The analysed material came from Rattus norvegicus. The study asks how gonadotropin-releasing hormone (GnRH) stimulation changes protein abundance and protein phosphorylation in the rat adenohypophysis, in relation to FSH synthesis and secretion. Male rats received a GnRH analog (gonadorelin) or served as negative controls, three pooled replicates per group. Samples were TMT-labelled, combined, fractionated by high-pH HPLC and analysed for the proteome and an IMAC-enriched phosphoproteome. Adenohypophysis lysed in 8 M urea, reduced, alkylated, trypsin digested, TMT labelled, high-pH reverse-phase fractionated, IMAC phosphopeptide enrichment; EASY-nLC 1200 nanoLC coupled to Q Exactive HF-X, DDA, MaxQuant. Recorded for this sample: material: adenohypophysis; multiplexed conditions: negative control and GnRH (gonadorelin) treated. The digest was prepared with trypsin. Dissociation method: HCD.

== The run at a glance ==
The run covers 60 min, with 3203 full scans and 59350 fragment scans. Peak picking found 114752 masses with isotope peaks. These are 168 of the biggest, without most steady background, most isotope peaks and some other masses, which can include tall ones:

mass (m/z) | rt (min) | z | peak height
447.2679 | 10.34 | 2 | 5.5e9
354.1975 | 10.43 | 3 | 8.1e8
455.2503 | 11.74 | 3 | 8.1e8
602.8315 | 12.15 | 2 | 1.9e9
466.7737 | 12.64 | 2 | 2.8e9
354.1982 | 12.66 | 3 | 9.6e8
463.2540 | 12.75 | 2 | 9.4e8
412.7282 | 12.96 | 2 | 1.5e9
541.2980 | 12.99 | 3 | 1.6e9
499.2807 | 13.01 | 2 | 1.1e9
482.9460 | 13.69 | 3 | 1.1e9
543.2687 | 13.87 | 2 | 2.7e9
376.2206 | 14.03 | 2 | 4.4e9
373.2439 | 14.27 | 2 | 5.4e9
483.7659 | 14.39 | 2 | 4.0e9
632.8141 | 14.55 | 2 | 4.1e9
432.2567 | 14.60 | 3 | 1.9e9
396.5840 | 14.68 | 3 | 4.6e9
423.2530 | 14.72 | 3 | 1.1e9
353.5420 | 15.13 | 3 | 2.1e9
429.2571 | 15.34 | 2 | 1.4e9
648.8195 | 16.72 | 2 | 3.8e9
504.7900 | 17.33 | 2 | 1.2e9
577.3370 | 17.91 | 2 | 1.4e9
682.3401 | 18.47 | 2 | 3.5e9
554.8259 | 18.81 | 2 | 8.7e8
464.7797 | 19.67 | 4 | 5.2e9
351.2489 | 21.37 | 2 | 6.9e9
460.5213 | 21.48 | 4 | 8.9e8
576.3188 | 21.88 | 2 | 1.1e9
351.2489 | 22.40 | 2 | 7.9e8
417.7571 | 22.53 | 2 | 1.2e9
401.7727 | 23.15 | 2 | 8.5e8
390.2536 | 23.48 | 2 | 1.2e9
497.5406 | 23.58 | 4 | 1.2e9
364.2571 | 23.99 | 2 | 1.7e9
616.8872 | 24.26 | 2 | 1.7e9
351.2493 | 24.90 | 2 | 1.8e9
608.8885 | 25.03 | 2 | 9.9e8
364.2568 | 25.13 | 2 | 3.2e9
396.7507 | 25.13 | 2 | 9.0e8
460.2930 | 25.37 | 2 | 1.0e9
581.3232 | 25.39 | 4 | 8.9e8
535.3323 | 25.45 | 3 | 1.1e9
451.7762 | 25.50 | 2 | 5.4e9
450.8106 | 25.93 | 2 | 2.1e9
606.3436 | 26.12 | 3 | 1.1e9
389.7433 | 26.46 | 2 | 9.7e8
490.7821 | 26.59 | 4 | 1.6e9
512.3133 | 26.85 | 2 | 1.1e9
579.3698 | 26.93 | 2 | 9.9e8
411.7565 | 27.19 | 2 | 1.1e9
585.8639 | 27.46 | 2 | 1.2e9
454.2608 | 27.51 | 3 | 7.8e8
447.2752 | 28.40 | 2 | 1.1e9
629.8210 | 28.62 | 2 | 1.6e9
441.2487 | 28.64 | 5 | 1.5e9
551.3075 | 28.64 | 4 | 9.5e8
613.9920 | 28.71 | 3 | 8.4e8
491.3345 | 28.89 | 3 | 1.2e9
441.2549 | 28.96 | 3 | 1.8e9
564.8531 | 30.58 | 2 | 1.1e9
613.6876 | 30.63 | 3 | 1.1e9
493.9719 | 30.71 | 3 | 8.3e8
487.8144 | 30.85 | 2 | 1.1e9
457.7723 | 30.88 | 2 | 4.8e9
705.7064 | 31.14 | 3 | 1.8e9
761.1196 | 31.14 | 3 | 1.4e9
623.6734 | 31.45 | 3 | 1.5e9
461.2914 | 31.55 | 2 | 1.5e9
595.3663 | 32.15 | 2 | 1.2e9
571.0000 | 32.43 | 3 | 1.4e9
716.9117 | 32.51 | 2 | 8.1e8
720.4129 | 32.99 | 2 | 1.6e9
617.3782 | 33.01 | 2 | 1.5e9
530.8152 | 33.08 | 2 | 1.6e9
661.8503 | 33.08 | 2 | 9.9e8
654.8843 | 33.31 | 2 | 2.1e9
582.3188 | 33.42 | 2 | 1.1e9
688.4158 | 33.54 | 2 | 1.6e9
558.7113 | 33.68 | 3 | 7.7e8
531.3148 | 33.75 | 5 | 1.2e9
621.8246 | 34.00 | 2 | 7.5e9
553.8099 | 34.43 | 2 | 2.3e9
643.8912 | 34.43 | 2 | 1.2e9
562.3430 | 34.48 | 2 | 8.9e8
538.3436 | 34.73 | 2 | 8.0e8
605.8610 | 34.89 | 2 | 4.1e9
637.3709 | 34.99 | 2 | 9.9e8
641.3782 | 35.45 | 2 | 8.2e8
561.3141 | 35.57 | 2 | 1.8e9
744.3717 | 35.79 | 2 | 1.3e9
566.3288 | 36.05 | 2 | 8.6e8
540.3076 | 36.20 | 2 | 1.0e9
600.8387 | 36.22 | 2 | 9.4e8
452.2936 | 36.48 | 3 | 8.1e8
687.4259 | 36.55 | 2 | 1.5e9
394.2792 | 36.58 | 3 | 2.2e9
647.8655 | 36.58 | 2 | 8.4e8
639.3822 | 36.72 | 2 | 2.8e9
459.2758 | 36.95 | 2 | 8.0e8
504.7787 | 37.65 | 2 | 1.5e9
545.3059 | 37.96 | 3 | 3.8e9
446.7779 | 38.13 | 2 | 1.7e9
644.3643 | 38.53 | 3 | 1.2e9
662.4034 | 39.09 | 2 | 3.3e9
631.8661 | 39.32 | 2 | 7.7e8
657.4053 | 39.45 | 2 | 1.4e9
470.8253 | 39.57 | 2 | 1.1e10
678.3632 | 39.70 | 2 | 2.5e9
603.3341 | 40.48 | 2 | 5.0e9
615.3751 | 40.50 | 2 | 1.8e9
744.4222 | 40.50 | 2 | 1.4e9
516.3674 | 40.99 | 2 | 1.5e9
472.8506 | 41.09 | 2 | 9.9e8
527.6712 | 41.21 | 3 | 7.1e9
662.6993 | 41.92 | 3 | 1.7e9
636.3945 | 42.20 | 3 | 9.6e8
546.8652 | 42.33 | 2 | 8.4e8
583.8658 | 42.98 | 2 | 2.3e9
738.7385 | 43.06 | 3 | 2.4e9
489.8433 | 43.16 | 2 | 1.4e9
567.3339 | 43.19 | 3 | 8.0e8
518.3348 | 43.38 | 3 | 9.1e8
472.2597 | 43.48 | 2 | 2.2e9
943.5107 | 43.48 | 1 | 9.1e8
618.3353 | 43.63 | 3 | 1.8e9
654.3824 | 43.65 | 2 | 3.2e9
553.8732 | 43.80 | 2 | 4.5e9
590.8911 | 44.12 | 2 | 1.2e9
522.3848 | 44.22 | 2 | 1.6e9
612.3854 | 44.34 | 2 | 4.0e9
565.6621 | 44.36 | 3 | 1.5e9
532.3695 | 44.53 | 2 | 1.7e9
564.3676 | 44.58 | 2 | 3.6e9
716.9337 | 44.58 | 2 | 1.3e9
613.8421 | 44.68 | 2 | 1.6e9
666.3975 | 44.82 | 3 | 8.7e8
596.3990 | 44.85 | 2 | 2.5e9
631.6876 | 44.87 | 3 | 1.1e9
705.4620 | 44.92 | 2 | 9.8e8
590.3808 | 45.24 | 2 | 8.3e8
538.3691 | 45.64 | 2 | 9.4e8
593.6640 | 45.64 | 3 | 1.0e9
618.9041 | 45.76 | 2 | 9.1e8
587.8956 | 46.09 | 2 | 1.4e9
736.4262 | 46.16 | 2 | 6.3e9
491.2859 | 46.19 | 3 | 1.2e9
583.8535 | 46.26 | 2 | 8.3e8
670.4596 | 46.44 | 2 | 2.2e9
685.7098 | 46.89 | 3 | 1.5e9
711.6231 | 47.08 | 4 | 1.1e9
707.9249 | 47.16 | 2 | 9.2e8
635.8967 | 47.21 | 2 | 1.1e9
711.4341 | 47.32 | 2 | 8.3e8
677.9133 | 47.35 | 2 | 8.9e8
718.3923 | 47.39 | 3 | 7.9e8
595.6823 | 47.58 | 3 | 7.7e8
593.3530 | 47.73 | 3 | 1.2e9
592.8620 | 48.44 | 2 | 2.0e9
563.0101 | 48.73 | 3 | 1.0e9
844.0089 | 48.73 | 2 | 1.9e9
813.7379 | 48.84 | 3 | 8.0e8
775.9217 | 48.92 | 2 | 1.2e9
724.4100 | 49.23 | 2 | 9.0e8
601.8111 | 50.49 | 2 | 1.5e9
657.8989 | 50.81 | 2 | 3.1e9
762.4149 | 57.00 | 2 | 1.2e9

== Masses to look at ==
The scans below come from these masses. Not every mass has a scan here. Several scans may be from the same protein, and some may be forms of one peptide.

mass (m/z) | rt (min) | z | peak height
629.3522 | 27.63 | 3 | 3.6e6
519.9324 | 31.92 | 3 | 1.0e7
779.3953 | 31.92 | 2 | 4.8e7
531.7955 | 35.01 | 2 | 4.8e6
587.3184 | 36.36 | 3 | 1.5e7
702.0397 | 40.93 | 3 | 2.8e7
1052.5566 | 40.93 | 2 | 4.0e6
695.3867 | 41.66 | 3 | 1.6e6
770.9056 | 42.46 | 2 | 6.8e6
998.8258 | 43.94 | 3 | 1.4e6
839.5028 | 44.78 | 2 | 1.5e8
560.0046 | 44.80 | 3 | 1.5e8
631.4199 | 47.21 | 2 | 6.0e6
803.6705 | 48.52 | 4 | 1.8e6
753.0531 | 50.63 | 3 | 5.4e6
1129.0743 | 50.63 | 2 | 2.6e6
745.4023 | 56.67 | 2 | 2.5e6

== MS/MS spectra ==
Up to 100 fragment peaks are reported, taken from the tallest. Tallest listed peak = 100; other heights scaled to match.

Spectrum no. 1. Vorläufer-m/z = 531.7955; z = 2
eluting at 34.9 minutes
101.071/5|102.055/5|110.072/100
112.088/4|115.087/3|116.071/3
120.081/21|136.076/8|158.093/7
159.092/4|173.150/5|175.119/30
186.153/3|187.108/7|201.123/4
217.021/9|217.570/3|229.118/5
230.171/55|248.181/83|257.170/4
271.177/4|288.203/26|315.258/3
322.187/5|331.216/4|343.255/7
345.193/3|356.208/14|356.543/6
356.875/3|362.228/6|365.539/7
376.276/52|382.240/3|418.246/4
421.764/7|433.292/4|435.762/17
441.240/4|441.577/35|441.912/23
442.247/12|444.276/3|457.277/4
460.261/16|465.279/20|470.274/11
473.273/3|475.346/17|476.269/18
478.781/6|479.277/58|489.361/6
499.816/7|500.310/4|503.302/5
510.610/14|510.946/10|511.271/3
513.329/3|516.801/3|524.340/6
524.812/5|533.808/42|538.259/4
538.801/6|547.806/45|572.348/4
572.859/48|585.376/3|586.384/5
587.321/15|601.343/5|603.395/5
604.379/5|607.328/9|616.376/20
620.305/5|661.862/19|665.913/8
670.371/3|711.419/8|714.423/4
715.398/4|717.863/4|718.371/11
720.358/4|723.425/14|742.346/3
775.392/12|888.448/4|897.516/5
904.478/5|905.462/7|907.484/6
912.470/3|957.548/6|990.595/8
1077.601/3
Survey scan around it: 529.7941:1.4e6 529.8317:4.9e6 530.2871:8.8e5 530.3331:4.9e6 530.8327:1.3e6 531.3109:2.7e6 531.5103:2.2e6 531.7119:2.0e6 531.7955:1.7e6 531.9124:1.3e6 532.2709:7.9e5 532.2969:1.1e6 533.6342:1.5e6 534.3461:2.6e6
Peak identities: 175.119: y1+; 288.203: y2+; 476.269: y4+; 343.255: b1+; 587.321: b3+; 718.371: b4+; 775.392: b5+; 158.093: y1-NH3+; 271.177: y2-NH3+; 315.258: a1+; 102.055: imm. E; 112.088: imm. R-NH3; 230.171: whole tag
Suggested sequence: [+229.1629]-LEDMGLR
Conf.: probable
From: Oxysterol-binding protein (Osbp2, D3ZHG4)

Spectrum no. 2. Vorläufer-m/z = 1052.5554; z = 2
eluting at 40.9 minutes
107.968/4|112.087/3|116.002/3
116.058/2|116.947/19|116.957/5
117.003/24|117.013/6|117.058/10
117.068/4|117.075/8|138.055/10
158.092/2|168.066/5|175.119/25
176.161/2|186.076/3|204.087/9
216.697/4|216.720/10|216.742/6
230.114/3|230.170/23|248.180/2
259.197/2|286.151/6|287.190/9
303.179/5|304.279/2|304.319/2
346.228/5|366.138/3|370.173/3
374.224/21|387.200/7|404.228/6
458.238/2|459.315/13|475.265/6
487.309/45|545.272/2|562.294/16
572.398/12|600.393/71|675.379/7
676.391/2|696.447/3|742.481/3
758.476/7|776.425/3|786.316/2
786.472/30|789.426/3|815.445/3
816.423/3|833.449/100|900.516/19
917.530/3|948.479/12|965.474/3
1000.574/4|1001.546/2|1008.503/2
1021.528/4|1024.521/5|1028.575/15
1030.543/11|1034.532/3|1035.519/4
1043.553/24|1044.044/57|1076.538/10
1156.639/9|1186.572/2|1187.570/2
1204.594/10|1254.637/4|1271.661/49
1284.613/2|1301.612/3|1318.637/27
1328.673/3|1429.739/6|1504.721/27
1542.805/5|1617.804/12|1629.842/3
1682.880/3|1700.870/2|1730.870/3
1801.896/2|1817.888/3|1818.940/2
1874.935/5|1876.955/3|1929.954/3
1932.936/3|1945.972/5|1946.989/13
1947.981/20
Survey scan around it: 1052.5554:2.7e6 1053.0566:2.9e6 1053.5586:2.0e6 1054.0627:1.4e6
Peak identities: 175.119: y1+; 303.179: y2+; 404.228: y3+; 475.265: y4+; 562.294: y5+; 675.379: y6+; 776.425: y7+; 833.449: y8+; 948.479: y9+; 1076.538: y10+; 1204.594: y11+; 1318.637: y12+; 1504.721: y13+; 1617.804: y14+; 1730.870: y15+; 1817.888: y16+; 287.190: b1+; 374.224: b2+; 487.309: b3+; 600.393: b4+; 786.472: b5+; 900.516: b6+; 1028.575: b7+; 1156.639: b8+; 1271.661: b9+; 1328.673: b10+; 1429.739: b11+; 1542.805: b12+; 1629.842: b13+; 1700.870: b14+; 158.092: y1-NH3+; 286.151: y2-NH3+; 387.200: y3-NH3+; 458.238: y4-NH3+; 545.272: y5-NH3+; 815.445: y8-H2O+; 816.423: y8-NH3+; 1186.572: y11-H2O+; 1187.570: y11-NH3+; 1301.612: y12-NH3+; 1254.637: b9-NH3+; 1682.880: b14-H2O+; 259.197: a1+; 346.228: a2+; 459.315: a3+; 572.398: a4+; 758.476: a5+; 1000.574: a7+; 1043.553: p-H2O++; 1044.044: p-NH3++; 230.114: TQ internal; 112.087: imm. R-NH3; 230.170: whole tag
Suggested sequence: [+229.1629]-GSLLWNQQDGTLSATQR
Conf.: confident
From: ER membrane protein complex subunit 10 (Emc10, Q6AYH6)

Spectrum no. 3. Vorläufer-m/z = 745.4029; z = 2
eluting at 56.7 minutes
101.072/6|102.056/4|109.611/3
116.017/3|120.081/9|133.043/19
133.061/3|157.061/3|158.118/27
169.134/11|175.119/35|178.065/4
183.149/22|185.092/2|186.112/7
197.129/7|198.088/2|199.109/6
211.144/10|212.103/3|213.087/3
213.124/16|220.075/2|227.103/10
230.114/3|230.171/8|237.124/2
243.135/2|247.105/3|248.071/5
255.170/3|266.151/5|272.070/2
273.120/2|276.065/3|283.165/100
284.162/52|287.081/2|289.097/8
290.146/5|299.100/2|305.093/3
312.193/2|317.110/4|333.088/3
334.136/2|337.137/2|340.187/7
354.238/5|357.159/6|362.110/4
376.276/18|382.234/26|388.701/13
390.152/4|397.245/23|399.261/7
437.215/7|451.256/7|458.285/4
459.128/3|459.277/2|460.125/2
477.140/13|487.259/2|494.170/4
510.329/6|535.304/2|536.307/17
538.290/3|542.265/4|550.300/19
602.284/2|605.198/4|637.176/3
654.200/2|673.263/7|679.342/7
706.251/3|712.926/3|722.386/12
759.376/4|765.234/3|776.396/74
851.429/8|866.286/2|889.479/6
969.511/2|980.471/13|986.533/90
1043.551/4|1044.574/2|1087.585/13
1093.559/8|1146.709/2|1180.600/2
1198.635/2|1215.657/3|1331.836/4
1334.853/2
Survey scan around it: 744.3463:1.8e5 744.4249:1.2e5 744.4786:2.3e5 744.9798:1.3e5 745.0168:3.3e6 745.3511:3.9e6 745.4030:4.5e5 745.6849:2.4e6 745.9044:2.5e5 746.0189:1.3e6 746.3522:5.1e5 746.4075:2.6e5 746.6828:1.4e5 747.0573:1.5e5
Peak identities: 376.276: y1+; 536.307: y2+; 722.386: y3+; 851.429: y4+; 980.471: y5+; 1093.559: y6+; 213.124: b2+; 284.162: b3+; 397.245: b4+; 510.329: b5+; 266.151: b3-H2O+; 102.056: imm. E; 133.043: imm. C(cam); 230.171: whole tag
Suggested sequence: [+42.0106]-AVALLEEWC[+57.0215]K[+229.1629]
Conf.: confident
From: PNMA family member 2 (Pnma2, D4A068)

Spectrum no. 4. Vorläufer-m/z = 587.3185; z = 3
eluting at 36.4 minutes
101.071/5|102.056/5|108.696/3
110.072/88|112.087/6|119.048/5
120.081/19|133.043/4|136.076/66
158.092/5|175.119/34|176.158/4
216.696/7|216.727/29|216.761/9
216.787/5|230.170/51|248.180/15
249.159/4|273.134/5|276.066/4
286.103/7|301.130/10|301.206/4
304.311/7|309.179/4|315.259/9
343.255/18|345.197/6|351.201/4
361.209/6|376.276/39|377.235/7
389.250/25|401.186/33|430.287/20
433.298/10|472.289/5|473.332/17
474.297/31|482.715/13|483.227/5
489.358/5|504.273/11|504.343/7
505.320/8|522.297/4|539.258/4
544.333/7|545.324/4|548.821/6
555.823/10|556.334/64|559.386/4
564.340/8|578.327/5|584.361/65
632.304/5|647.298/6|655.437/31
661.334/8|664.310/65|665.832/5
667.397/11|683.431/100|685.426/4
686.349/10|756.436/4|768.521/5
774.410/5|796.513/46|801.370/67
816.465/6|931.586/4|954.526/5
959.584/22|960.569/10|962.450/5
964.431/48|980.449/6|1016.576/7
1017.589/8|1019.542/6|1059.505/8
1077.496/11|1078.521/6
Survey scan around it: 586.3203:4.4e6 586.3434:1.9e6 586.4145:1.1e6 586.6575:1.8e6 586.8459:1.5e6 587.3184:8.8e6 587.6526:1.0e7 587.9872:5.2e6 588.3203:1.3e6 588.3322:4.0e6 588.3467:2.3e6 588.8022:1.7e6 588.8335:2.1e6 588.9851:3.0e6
Peak identities: 175.119: y1+; 389.250: y3+; 504.273: y4+; 664.310: y5+; 801.370: y6+; 401.186: y6++; 964.431: y7+; 482.715: y7++; 539.258: y8++; 665.832: y11++; 343.255: b1+; 430.287: b2+; 584.361: b4+; 683.431: b5+; 796.513: b6+; 959.584: b7+; 548.821: b8++; 686.349: b10++; 158.092: y1-NH3+; 1059.505: y8-H2O+; 315.259: a1+; 655.437: a5+; 768.521: a6+; 931.586: a7+; 273.134: YH-CO internal; 276.066: C[+57.0215]D internal; 301.130: YH internal; 110.072: imm. H; 112.087: imm. R-NH3; 133.043: imm. C(cam); 136.076: imm. Y; 230.170: whole tag
Suggested sequence: [+229.1629]-LSPGVIYHC[+57.0215]DLTR
Conf.: confident
From: Prolyl endopeptidase (Prep, O70196)

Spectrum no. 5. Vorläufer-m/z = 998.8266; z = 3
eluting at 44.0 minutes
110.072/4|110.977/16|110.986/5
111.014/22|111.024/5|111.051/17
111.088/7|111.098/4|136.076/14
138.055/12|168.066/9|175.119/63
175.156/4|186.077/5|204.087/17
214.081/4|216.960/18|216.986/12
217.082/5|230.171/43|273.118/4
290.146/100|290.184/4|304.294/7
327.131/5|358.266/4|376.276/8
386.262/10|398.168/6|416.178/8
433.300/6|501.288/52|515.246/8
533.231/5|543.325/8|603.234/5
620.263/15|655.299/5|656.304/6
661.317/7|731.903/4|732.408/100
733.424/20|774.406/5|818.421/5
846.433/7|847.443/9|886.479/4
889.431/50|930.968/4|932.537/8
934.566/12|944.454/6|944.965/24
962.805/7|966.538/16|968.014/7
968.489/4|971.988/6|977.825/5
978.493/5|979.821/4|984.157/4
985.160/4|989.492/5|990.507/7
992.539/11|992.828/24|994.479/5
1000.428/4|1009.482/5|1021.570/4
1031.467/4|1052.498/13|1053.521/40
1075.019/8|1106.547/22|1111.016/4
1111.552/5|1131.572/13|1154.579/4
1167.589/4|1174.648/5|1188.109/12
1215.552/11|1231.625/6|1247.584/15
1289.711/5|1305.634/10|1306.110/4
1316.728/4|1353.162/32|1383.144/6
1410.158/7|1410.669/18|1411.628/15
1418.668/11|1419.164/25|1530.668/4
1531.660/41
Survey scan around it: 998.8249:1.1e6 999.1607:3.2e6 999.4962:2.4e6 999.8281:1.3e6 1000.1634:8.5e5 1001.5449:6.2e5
Peak identities: 175.119: y1+; 290.146: y2+; 533.231: y5+; 620.263: y6+; 846.433: y8+; 1106.547: y10+; 732.408: y11++; 971.988: y16++; 1053.521: y17++; 1167.589: y19++; 1247.584: y20++; 386.262: b2+; 501.288: b3+; 661.317: b4+; 774.406: b5+; 889.431: b6+; 1052.498: b7+; 1215.552: b8+; 1531.660: b12+; 944.965: b13++; 1075.019: b15++; 1131.572: b16++; 1188.109: b17++; 1231.625: b18++; 1353.162: b21++; 1410.669: b22++; 273.118: y2-NH3+; 603.234: y6-NH3+; 358.266: a2+; 992.828: p-H2O+++; 136.076: imm. Y; 230.171: whole tag
Suggested sequence: [+229.1629]-GVN[+0.9840]C[+57.0215]IDYYSGGDK[+229.1629]PYLISGADDR
Conf.: confident
From: Coatomer subunit beta' (Copb2, O35142)

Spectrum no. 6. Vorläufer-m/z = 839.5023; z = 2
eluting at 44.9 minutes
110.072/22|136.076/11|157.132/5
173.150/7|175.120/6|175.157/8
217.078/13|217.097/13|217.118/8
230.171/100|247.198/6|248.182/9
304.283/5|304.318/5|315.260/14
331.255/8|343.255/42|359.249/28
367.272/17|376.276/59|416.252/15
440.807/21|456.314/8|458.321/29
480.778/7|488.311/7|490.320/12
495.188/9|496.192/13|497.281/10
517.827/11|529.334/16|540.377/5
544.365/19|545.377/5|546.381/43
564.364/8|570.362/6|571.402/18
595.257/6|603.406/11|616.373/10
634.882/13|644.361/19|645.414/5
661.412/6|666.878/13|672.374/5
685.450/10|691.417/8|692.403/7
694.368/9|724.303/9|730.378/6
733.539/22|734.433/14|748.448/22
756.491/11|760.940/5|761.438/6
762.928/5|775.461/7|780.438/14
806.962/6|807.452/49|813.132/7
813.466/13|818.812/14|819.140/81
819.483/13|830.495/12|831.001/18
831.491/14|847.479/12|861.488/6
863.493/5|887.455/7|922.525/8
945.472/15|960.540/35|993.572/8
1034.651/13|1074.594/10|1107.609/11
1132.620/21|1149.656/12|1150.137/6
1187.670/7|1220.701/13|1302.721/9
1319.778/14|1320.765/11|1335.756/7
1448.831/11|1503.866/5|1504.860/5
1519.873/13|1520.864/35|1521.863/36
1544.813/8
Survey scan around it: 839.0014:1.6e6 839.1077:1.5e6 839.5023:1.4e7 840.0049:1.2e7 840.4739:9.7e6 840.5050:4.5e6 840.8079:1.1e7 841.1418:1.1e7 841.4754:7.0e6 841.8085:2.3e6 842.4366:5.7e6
Peak identities: 376.276: y1+; 733.539: y2+; 1034.651: y4+; 517.827: y4++; 1149.656: y5+; 1335.756: y6+; 343.255: b1+; 529.334: b2+; 644.361: b3+; 945.472: b5+; 1302.721: b6+; 359.249: y1-NH3+; 1132.620: y5-NH3+; 315.260: a1+; 616.373: a3+; 830.495: p-H2O++; 831.001: p-NH3++; 230.171: whole tag
Suggested sequence: [+229.1629]-LWDWDK[+229.1629]K[+229.1629]
Conf.: probable
From: Coatomer subunit beta' (Copb2, O35142)
Likely also present: [+229.1629]-M[+15.9949]QLK[+229.1629]PMEINPEMLNK[+229.1629] (3+), giving 490.320: y2+; 603.406: y3+; 863.493: y5+; 960.540: y6+; 1187.670: y8+; 1544.813: y11+

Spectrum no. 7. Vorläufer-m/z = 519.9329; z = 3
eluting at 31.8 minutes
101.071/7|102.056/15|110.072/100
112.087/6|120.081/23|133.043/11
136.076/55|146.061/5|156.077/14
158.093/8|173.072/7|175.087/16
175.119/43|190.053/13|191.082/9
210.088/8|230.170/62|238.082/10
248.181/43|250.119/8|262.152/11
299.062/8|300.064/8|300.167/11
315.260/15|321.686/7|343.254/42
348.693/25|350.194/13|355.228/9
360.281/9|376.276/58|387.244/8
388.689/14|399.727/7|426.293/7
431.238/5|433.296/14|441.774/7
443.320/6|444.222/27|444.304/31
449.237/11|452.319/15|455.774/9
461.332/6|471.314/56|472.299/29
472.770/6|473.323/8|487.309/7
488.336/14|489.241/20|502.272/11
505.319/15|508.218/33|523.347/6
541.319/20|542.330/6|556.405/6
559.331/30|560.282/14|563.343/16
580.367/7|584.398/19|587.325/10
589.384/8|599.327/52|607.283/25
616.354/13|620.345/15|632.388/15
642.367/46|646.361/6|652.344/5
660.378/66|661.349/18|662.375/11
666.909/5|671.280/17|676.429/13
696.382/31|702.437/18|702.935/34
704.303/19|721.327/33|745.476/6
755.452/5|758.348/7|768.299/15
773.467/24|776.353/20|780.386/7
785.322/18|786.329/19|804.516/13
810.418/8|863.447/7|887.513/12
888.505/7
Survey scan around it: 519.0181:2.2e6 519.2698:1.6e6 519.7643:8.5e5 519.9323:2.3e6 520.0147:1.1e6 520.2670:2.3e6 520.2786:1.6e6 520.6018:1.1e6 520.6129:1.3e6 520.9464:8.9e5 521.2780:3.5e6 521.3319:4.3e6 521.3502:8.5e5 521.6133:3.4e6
Peak identities: 175.119: y1+; 508.218: y4+; 671.280: y5+; 785.322: y6+; 343.254: b1+; 472.299: b2+; 559.331: b3+; 660.378: b4+; 773.467: b5+; 887.513: b6+; 158.093: y1-NH3+; 444.222: y4-CH4SO+; 607.283: y5-CH4SO+; 721.327: y6-CH4SO+; 768.299: y6-NH3+; 541.319: b3-H2O+; 642.367: b4-H2O+; 755.452: b5-H2O+; 315.260: a1+; 444.304: a2+; 102.056: imm. E; 112.087: imm. R-NH3; 136.076: imm. Y; 230.170: whole tag
Suggested sequence: [+229.1629]-LESTLNYGM[+15.9949]ER
Conf.: confident
From: Coatomer subunit beta' (Copb2, O35142)

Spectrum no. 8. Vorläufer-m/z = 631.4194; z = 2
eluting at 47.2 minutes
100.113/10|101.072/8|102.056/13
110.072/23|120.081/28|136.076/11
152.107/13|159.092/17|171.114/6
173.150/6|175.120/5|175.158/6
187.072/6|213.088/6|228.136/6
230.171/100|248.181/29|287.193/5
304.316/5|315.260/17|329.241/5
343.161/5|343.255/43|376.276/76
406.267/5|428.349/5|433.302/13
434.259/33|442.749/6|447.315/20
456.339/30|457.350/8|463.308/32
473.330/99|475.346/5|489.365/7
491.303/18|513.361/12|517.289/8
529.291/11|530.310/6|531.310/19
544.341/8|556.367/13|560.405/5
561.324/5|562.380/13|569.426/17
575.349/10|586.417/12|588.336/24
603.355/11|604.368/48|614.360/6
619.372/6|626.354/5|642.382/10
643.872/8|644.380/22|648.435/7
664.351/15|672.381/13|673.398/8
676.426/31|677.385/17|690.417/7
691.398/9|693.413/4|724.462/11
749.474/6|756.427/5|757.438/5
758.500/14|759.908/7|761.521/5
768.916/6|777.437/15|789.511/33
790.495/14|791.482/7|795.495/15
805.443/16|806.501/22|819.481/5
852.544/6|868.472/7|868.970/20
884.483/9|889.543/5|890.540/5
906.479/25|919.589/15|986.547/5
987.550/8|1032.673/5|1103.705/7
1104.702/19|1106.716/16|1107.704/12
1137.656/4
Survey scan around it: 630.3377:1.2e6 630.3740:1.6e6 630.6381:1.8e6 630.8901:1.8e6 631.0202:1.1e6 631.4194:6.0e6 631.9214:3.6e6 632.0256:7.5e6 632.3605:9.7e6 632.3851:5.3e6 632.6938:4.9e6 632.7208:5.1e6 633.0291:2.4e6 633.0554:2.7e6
Peak identities: 376.276: y1+; 473.330: y2+; 586.417: y3+; 749.474: y4+; 806.501: y5+; 919.589: y6+; 343.255: b1+; 456.339: b2+; 513.361: b3+; 676.426: b4+; 789.511: b5+; 315.260: a1+; 428.349: a2+; 136.076: imm. Y; 230.171: whole tag
Suggested sequence: [+229.1629]-LLGYIPK[+229.1629]
Conf.: probable
Next best: [+229.1629]-LLGYLPK[+229.1629] (unlikely)
Leucine and isoleucine cannot be told apart here.
From: Coatomer subunit beta' (Copb2, O35142) (or a close relative)

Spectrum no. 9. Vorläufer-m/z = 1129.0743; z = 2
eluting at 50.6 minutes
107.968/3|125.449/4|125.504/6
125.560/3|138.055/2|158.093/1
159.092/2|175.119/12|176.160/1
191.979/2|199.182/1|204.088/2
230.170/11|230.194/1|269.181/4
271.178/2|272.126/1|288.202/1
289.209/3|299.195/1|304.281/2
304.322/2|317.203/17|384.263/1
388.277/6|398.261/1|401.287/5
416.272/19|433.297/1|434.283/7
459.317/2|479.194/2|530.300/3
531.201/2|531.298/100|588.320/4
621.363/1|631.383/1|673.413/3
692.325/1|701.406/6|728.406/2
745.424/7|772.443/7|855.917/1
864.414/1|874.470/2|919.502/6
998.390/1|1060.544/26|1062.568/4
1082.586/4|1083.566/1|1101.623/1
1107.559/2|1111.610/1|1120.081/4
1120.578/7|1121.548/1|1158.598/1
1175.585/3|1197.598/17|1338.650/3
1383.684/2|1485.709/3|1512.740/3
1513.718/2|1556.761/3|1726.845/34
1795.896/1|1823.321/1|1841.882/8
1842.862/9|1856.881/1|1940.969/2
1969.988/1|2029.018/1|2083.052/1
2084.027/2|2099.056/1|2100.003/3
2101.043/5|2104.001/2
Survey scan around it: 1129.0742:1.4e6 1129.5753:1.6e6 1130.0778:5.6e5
Peak identities: 175.119: y1+; 288.202: y2+; 401.287: y3+; 631.383: y5+; 745.424: y6+; 874.470: y7+; 1060.544: y8+; 1175.585: y9+; 1338.650: y10+; 1485.709: y11+; 1556.761: y12+; 1726.845: y14+; 1841.882: y15+; 1940.969: y16+; 317.203: b1+; 416.272: b2+; 531.298: b3+; 588.320: b4+; 701.406: b5+; 772.443: b6+; 919.502: b7+; 1082.586: b8+; 1197.598: b9+; 1383.684: b10+; 1512.740: b11+; 1856.881: b14+; 2083.052: b16+; 158.093: y1-NH3+; 271.178: y2-NH3+; 384.263: y3-NH3+; 728.406: y6-NH3+; 398.261: b2-H2O+; 289.209: a1+; 388.277: a2+; 673.413: a5+; 1120.081: p-H2O++; 1120.578: p-NH3++; 272.126: VN[+0.9840]G internal; 159.092: imm. W; 230.170: whole tag
Suggested sequence: [+229.1629]-SVN[+0.9840]GLAFYDWENTELIR
Conf.: confident
From: Coatomer subunit beta' (Copb2, O35142)

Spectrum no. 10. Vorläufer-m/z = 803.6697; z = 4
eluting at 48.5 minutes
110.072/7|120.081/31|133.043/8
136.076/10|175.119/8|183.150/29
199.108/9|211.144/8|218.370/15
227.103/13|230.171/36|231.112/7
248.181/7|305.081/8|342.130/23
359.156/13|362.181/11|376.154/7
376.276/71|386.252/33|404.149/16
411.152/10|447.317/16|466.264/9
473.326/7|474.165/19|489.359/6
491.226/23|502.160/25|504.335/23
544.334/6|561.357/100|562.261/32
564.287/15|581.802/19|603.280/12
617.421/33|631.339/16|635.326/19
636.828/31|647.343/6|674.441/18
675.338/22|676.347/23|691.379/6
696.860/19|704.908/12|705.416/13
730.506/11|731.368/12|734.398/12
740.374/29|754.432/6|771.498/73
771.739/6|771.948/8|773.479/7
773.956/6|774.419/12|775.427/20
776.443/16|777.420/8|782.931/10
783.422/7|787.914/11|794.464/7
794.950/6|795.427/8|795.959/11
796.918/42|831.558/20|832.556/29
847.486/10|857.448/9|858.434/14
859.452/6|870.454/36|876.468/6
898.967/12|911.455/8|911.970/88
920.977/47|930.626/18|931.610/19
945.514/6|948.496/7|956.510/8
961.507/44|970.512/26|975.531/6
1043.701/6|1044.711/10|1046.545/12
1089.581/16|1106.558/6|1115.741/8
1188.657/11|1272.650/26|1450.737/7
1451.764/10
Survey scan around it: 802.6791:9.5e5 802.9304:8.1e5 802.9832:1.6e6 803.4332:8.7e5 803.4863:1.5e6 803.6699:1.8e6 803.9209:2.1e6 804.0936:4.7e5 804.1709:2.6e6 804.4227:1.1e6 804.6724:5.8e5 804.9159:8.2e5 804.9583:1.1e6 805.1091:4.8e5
Peak identities: 376.276: y1+; 504.335: y2+; 561.357: y3+; 674.441: y4+; 771.498: y5+; 386.252: y5++; 466.264: y6++; 1046.545: y7+; 1272.650: y9+; 636.828: y9++; 603.280: b3+; 581.802: b6++; 631.339: b7++; 696.860: b8++; 740.374: b9++; 796.918: b10++; 870.454: b11++; 920.977: b12++; 970.512: b13++; 544.334: y3-NH3+; 731.368: b9-H2O++; 787.914: b10-H2O++; 911.970: b12-H2O++; 961.507: b13-H2O++; 183.150: PI-CO internal; 199.108: PE-CO internal; 211.144: PI internal; 227.103: PE internal; 342.130: PED internal; 502.160: PEDC[+57.0215] internal; 120.081: imm. F; 133.043: imm. C(cam); 230.171: whole tag
Suggested sequence: [+229.1629]-EEDSK[+229.1629]DVMSLFTVPEDC[+57.0215]PIGQK[+229.1629]
Conf.: confident
From: AMP deaminase (Ampd3, A6I819)

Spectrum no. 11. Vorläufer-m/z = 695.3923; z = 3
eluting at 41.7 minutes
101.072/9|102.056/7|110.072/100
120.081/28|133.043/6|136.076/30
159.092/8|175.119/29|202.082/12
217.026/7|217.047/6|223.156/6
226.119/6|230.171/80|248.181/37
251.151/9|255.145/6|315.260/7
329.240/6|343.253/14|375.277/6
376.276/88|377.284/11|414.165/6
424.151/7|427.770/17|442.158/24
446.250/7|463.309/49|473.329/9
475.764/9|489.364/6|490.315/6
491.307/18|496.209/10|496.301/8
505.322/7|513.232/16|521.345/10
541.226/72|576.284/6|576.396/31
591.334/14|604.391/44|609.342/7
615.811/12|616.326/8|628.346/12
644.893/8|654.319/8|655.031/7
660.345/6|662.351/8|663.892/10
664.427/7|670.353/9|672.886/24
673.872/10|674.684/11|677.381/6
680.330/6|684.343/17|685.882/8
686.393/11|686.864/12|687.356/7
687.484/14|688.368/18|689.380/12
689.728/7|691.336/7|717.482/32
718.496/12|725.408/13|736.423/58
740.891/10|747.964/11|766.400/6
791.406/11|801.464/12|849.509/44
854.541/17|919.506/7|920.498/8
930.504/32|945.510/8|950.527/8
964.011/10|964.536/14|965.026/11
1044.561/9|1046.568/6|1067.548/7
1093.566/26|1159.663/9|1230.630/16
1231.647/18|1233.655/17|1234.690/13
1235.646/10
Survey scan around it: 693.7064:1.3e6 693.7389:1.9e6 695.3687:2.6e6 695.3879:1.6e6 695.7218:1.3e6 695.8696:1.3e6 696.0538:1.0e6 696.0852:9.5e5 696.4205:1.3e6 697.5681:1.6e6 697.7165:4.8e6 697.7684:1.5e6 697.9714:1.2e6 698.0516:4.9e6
Peak identities: 376.276: y1+; 491.307: y2+; 604.391: y3+; 717.482: y4+; 854.541: y5+; 427.770: y5++; 496.301: y6++; 343.253: b1+; 688.368: b4+; 801.464: b5+; 930.504: b6+; 1093.566: b7+; 1230.630: b8+; 615.811: b8++; 684.343: b9++; 740.891: b10++; 670.353: b4-H2O+; 315.260: a1+; 689.380: p-H2O+++; 689.728: p-NH3+++; 102.056: imm. E; 110.072: imm. H; 136.076: imm. Y; 230.171: whole tag
Suggested sequence: [+229.1629]-LTEDLEYHHLLDK[+229.1629]
Conf.: probable
From: Oxysterol-binding protein (Osbp2, D3ZHG4)

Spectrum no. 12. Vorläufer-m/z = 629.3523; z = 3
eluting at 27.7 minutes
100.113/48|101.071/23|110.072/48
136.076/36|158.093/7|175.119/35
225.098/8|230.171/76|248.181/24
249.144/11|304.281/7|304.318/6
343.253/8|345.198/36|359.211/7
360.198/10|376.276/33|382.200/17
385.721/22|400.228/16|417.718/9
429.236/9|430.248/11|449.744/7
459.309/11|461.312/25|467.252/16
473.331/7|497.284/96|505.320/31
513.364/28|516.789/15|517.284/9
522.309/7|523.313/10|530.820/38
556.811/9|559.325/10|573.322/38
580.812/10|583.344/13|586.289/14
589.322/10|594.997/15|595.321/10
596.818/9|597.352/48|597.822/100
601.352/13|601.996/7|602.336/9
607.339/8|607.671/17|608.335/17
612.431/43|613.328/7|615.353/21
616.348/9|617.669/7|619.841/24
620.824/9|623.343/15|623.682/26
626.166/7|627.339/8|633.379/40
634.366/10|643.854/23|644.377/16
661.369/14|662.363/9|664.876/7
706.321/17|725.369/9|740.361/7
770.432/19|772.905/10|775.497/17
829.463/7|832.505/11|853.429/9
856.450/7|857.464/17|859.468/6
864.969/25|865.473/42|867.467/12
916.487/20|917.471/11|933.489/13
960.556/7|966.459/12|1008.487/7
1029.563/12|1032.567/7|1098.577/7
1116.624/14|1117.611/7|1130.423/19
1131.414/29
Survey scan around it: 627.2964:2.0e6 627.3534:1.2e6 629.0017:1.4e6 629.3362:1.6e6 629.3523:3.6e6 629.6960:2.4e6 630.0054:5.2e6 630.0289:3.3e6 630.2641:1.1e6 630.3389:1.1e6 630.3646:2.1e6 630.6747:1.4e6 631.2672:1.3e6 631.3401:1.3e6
Peak identities: 376.276: y1+; 505.320: y2+; 633.379: y3+; 770.432: y4+; 385.721: y4++; 857.464: y5+; 429.236: y5++; 345.198: b1+; 644.377: b4+; 859.468: b6+; 916.487: b7+; 1029.563: b8+; 1116.624: b9+; 627.339: b10++; 616.348: y3-NH3+; 613.328: y9-NH3++; 623.343: p-H2O+++; 623.682: p-NH3+++; 101.071: imm. Q; 110.072: imm. H; 230.171: whole tag
Suggested sequence: [+229.1629]-N[+0.9840]SVLQSGLSHQEK[+229.1629]
Conf.: confident
From: AMP deaminase (Ampd3, A6I819)

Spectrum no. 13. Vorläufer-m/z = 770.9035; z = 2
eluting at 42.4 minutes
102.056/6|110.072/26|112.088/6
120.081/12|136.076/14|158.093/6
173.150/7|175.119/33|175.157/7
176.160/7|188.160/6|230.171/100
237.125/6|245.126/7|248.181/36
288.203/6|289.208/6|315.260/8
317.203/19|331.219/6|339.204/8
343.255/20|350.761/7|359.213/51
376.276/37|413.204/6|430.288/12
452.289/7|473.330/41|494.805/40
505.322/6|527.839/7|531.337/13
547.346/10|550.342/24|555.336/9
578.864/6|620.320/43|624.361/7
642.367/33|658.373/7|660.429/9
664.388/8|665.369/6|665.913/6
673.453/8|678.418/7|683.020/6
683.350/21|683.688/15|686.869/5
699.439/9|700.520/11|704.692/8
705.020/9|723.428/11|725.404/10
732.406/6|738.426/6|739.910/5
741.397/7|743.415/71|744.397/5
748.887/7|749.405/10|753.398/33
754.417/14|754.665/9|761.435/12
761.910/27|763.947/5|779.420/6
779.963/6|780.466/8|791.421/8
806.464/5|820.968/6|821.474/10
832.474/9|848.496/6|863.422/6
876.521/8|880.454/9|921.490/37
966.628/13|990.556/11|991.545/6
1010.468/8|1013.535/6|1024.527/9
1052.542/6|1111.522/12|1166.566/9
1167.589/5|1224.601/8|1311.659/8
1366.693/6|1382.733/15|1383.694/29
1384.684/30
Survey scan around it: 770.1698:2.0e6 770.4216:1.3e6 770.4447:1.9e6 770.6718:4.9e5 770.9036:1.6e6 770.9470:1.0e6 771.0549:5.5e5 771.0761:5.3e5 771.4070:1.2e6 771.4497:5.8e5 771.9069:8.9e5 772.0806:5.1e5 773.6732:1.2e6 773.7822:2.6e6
Peak identities: 175.119: y1+; 620.320: y5+; 1010.468: y8+; 1111.522: y9+; 1224.601: y10+; 317.203: b1+; 430.288: b2+; 531.337: b3+; 806.464: b5+; 921.490: b6+; 1052.542: b7+; 1166.566: b8+; 1366.693: b10+; 158.093: y1-NH3+; 245.126: y2-NH3+; 289.208: a1+; 112.088: imm. R-NH3; 120.081: imm. F; 230.171: whole tag
Suggested sequence: [+229.1629]-SLTFQDMNLSR
Conf.: confident
From: Probable ATP-dependent RNA helicase DDX27 (Ddx27, B1H269)

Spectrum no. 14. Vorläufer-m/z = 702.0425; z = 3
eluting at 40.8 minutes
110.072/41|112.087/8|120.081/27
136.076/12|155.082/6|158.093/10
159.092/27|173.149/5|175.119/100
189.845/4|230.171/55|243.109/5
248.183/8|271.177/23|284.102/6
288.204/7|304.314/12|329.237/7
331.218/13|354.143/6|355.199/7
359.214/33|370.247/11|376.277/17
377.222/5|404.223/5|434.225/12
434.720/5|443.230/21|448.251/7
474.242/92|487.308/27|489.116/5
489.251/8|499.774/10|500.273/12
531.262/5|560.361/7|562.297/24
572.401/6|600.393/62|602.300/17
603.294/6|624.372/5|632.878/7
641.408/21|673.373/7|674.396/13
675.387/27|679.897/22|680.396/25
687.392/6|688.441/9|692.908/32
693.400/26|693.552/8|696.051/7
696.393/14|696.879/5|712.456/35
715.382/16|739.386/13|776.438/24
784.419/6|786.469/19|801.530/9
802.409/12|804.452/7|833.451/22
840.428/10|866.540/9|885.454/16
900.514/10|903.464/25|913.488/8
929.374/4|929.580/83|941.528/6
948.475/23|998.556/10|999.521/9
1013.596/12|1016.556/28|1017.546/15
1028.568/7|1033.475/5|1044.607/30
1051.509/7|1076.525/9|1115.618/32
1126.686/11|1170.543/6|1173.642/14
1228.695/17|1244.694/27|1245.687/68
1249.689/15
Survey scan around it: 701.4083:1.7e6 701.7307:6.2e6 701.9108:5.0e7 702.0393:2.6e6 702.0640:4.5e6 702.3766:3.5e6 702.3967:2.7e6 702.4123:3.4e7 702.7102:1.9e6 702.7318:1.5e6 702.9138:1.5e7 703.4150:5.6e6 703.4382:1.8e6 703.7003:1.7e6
Same neutral mass as scan 2, in a different charge state and at about the same time. The peaks in common include scan 2's y1+, y3+, y5+, y6+, y7+, y8+, y9+ and y10+.
Peak identities: 175.119: y1+; 404.223: y3+; 562.297: y5+; 675.387: y6+; 776.438: y7+; 833.451: y8+; 948.475: y9+; 1076.525: y10+; 487.308: b3+; 600.393: b4+; 786.469: b5+; 900.514: b6+; 1028.568: b7+; 158.093: y1-NH3+; 572.401: a4+; 112.087: imm. R-NH3; 159.092: imm. W; 230.171: whole tag
Suggested sequence: [+229.1629]-GSLLWNQQDGTLSATQR
Conf.: confident
From: ER membrane protein complex subunit 10 (Emc10, Q6AYH6)
Likely also present: [+229.1629]-VNVVAPGFIHTDM[+15.9949]TK[+229.1629] (3+), giving 376.277: y1+; 712.456: b5+; 739.386: y4+; 1013.596: b8+; 1126.686: b9+

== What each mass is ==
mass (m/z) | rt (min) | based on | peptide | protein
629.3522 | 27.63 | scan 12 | [+229.1629]-N[+0.9840]SVLQSGLSHQEK[+229.1629] | Ampd3
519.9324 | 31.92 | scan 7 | [+229.1629]-LESTLNYGM[+15.9949]ER | Copb2
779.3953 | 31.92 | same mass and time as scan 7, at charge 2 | [+229.1629]-LESTLNYGM[+15.9949]ER | Copb2
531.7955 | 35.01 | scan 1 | [+229.1629]-LEDMGLR | Osbp2
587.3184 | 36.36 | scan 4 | [+229.1629]-LSPGVIYHC[+57.0215]DLTR | Prep
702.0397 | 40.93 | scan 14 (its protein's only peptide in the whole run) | [+229.1629]-GSLLWNQQDGTLSATQR | Emc10 (rests on one peptide)
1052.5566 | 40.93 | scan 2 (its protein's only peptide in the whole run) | [+229.1629]-GSLLWNQQDGTLSATQR | Emc10 (rests on one peptide)
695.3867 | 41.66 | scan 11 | [+229.1629]-LTEDLEYHHLLDK[+229.1629] | Osbp2
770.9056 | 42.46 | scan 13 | [+229.1629]-SLTFQDMNLSR | Ddx27
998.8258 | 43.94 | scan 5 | [+229.1629]-GVN[+0.9840]C[+57.0215]IDYYSGGDK[+229.1629]PYLISGADDR | Copb2
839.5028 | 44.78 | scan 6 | [+229.1629]-LWDWDK[+229.1629]K[+229.1629] | Copb2
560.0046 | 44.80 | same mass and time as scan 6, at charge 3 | [+229.1629]-LWDWDK[+229.1629]K[+229.1629] | Copb2
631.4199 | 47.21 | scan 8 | [+229.1629]-LLGYIPK[+229.1629] | Copb2 (or a close relative)
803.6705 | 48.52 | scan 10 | [+229.1629]-EEDSK[+229.1629]DVMSLFTVPEDC[+57.0215]PIGQK[+229.1629] | Ampd3
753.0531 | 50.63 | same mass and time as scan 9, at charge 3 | [+229.1629]-SVN[+0.9840]GLAFYDWENTELIR | Copb2
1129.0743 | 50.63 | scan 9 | [+229.1629]-SVN[+0.9840]GLAFYDWENTELIR | Copb2
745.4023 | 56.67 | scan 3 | [+42.0106]-AVALLEEWC[+57.0215]K[+229.1629] | Pnma2

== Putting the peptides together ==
- Scans 1 and 11: 2 peptides of Oxysterol-binding protein (Osbp2, D3ZHG4). These scans cover residues 590-602 and 648-654 of its 947 residues.
- Scans 5, 6, 7, 8 and 9: 5 peptides of Coatomer subunit beta' (Copb2, O35142). These scans cover residues 125-131, 187-209, 263-273, 443-459 and 563-569 of its 905 residues. 1 of the peptides could also come from a close relative.
- Scans 10 and 12: 2 peptides of AMP deaminase (Ampd3, A6I819). These scans cover residues 67-88 and 733-745 of its 801 residues.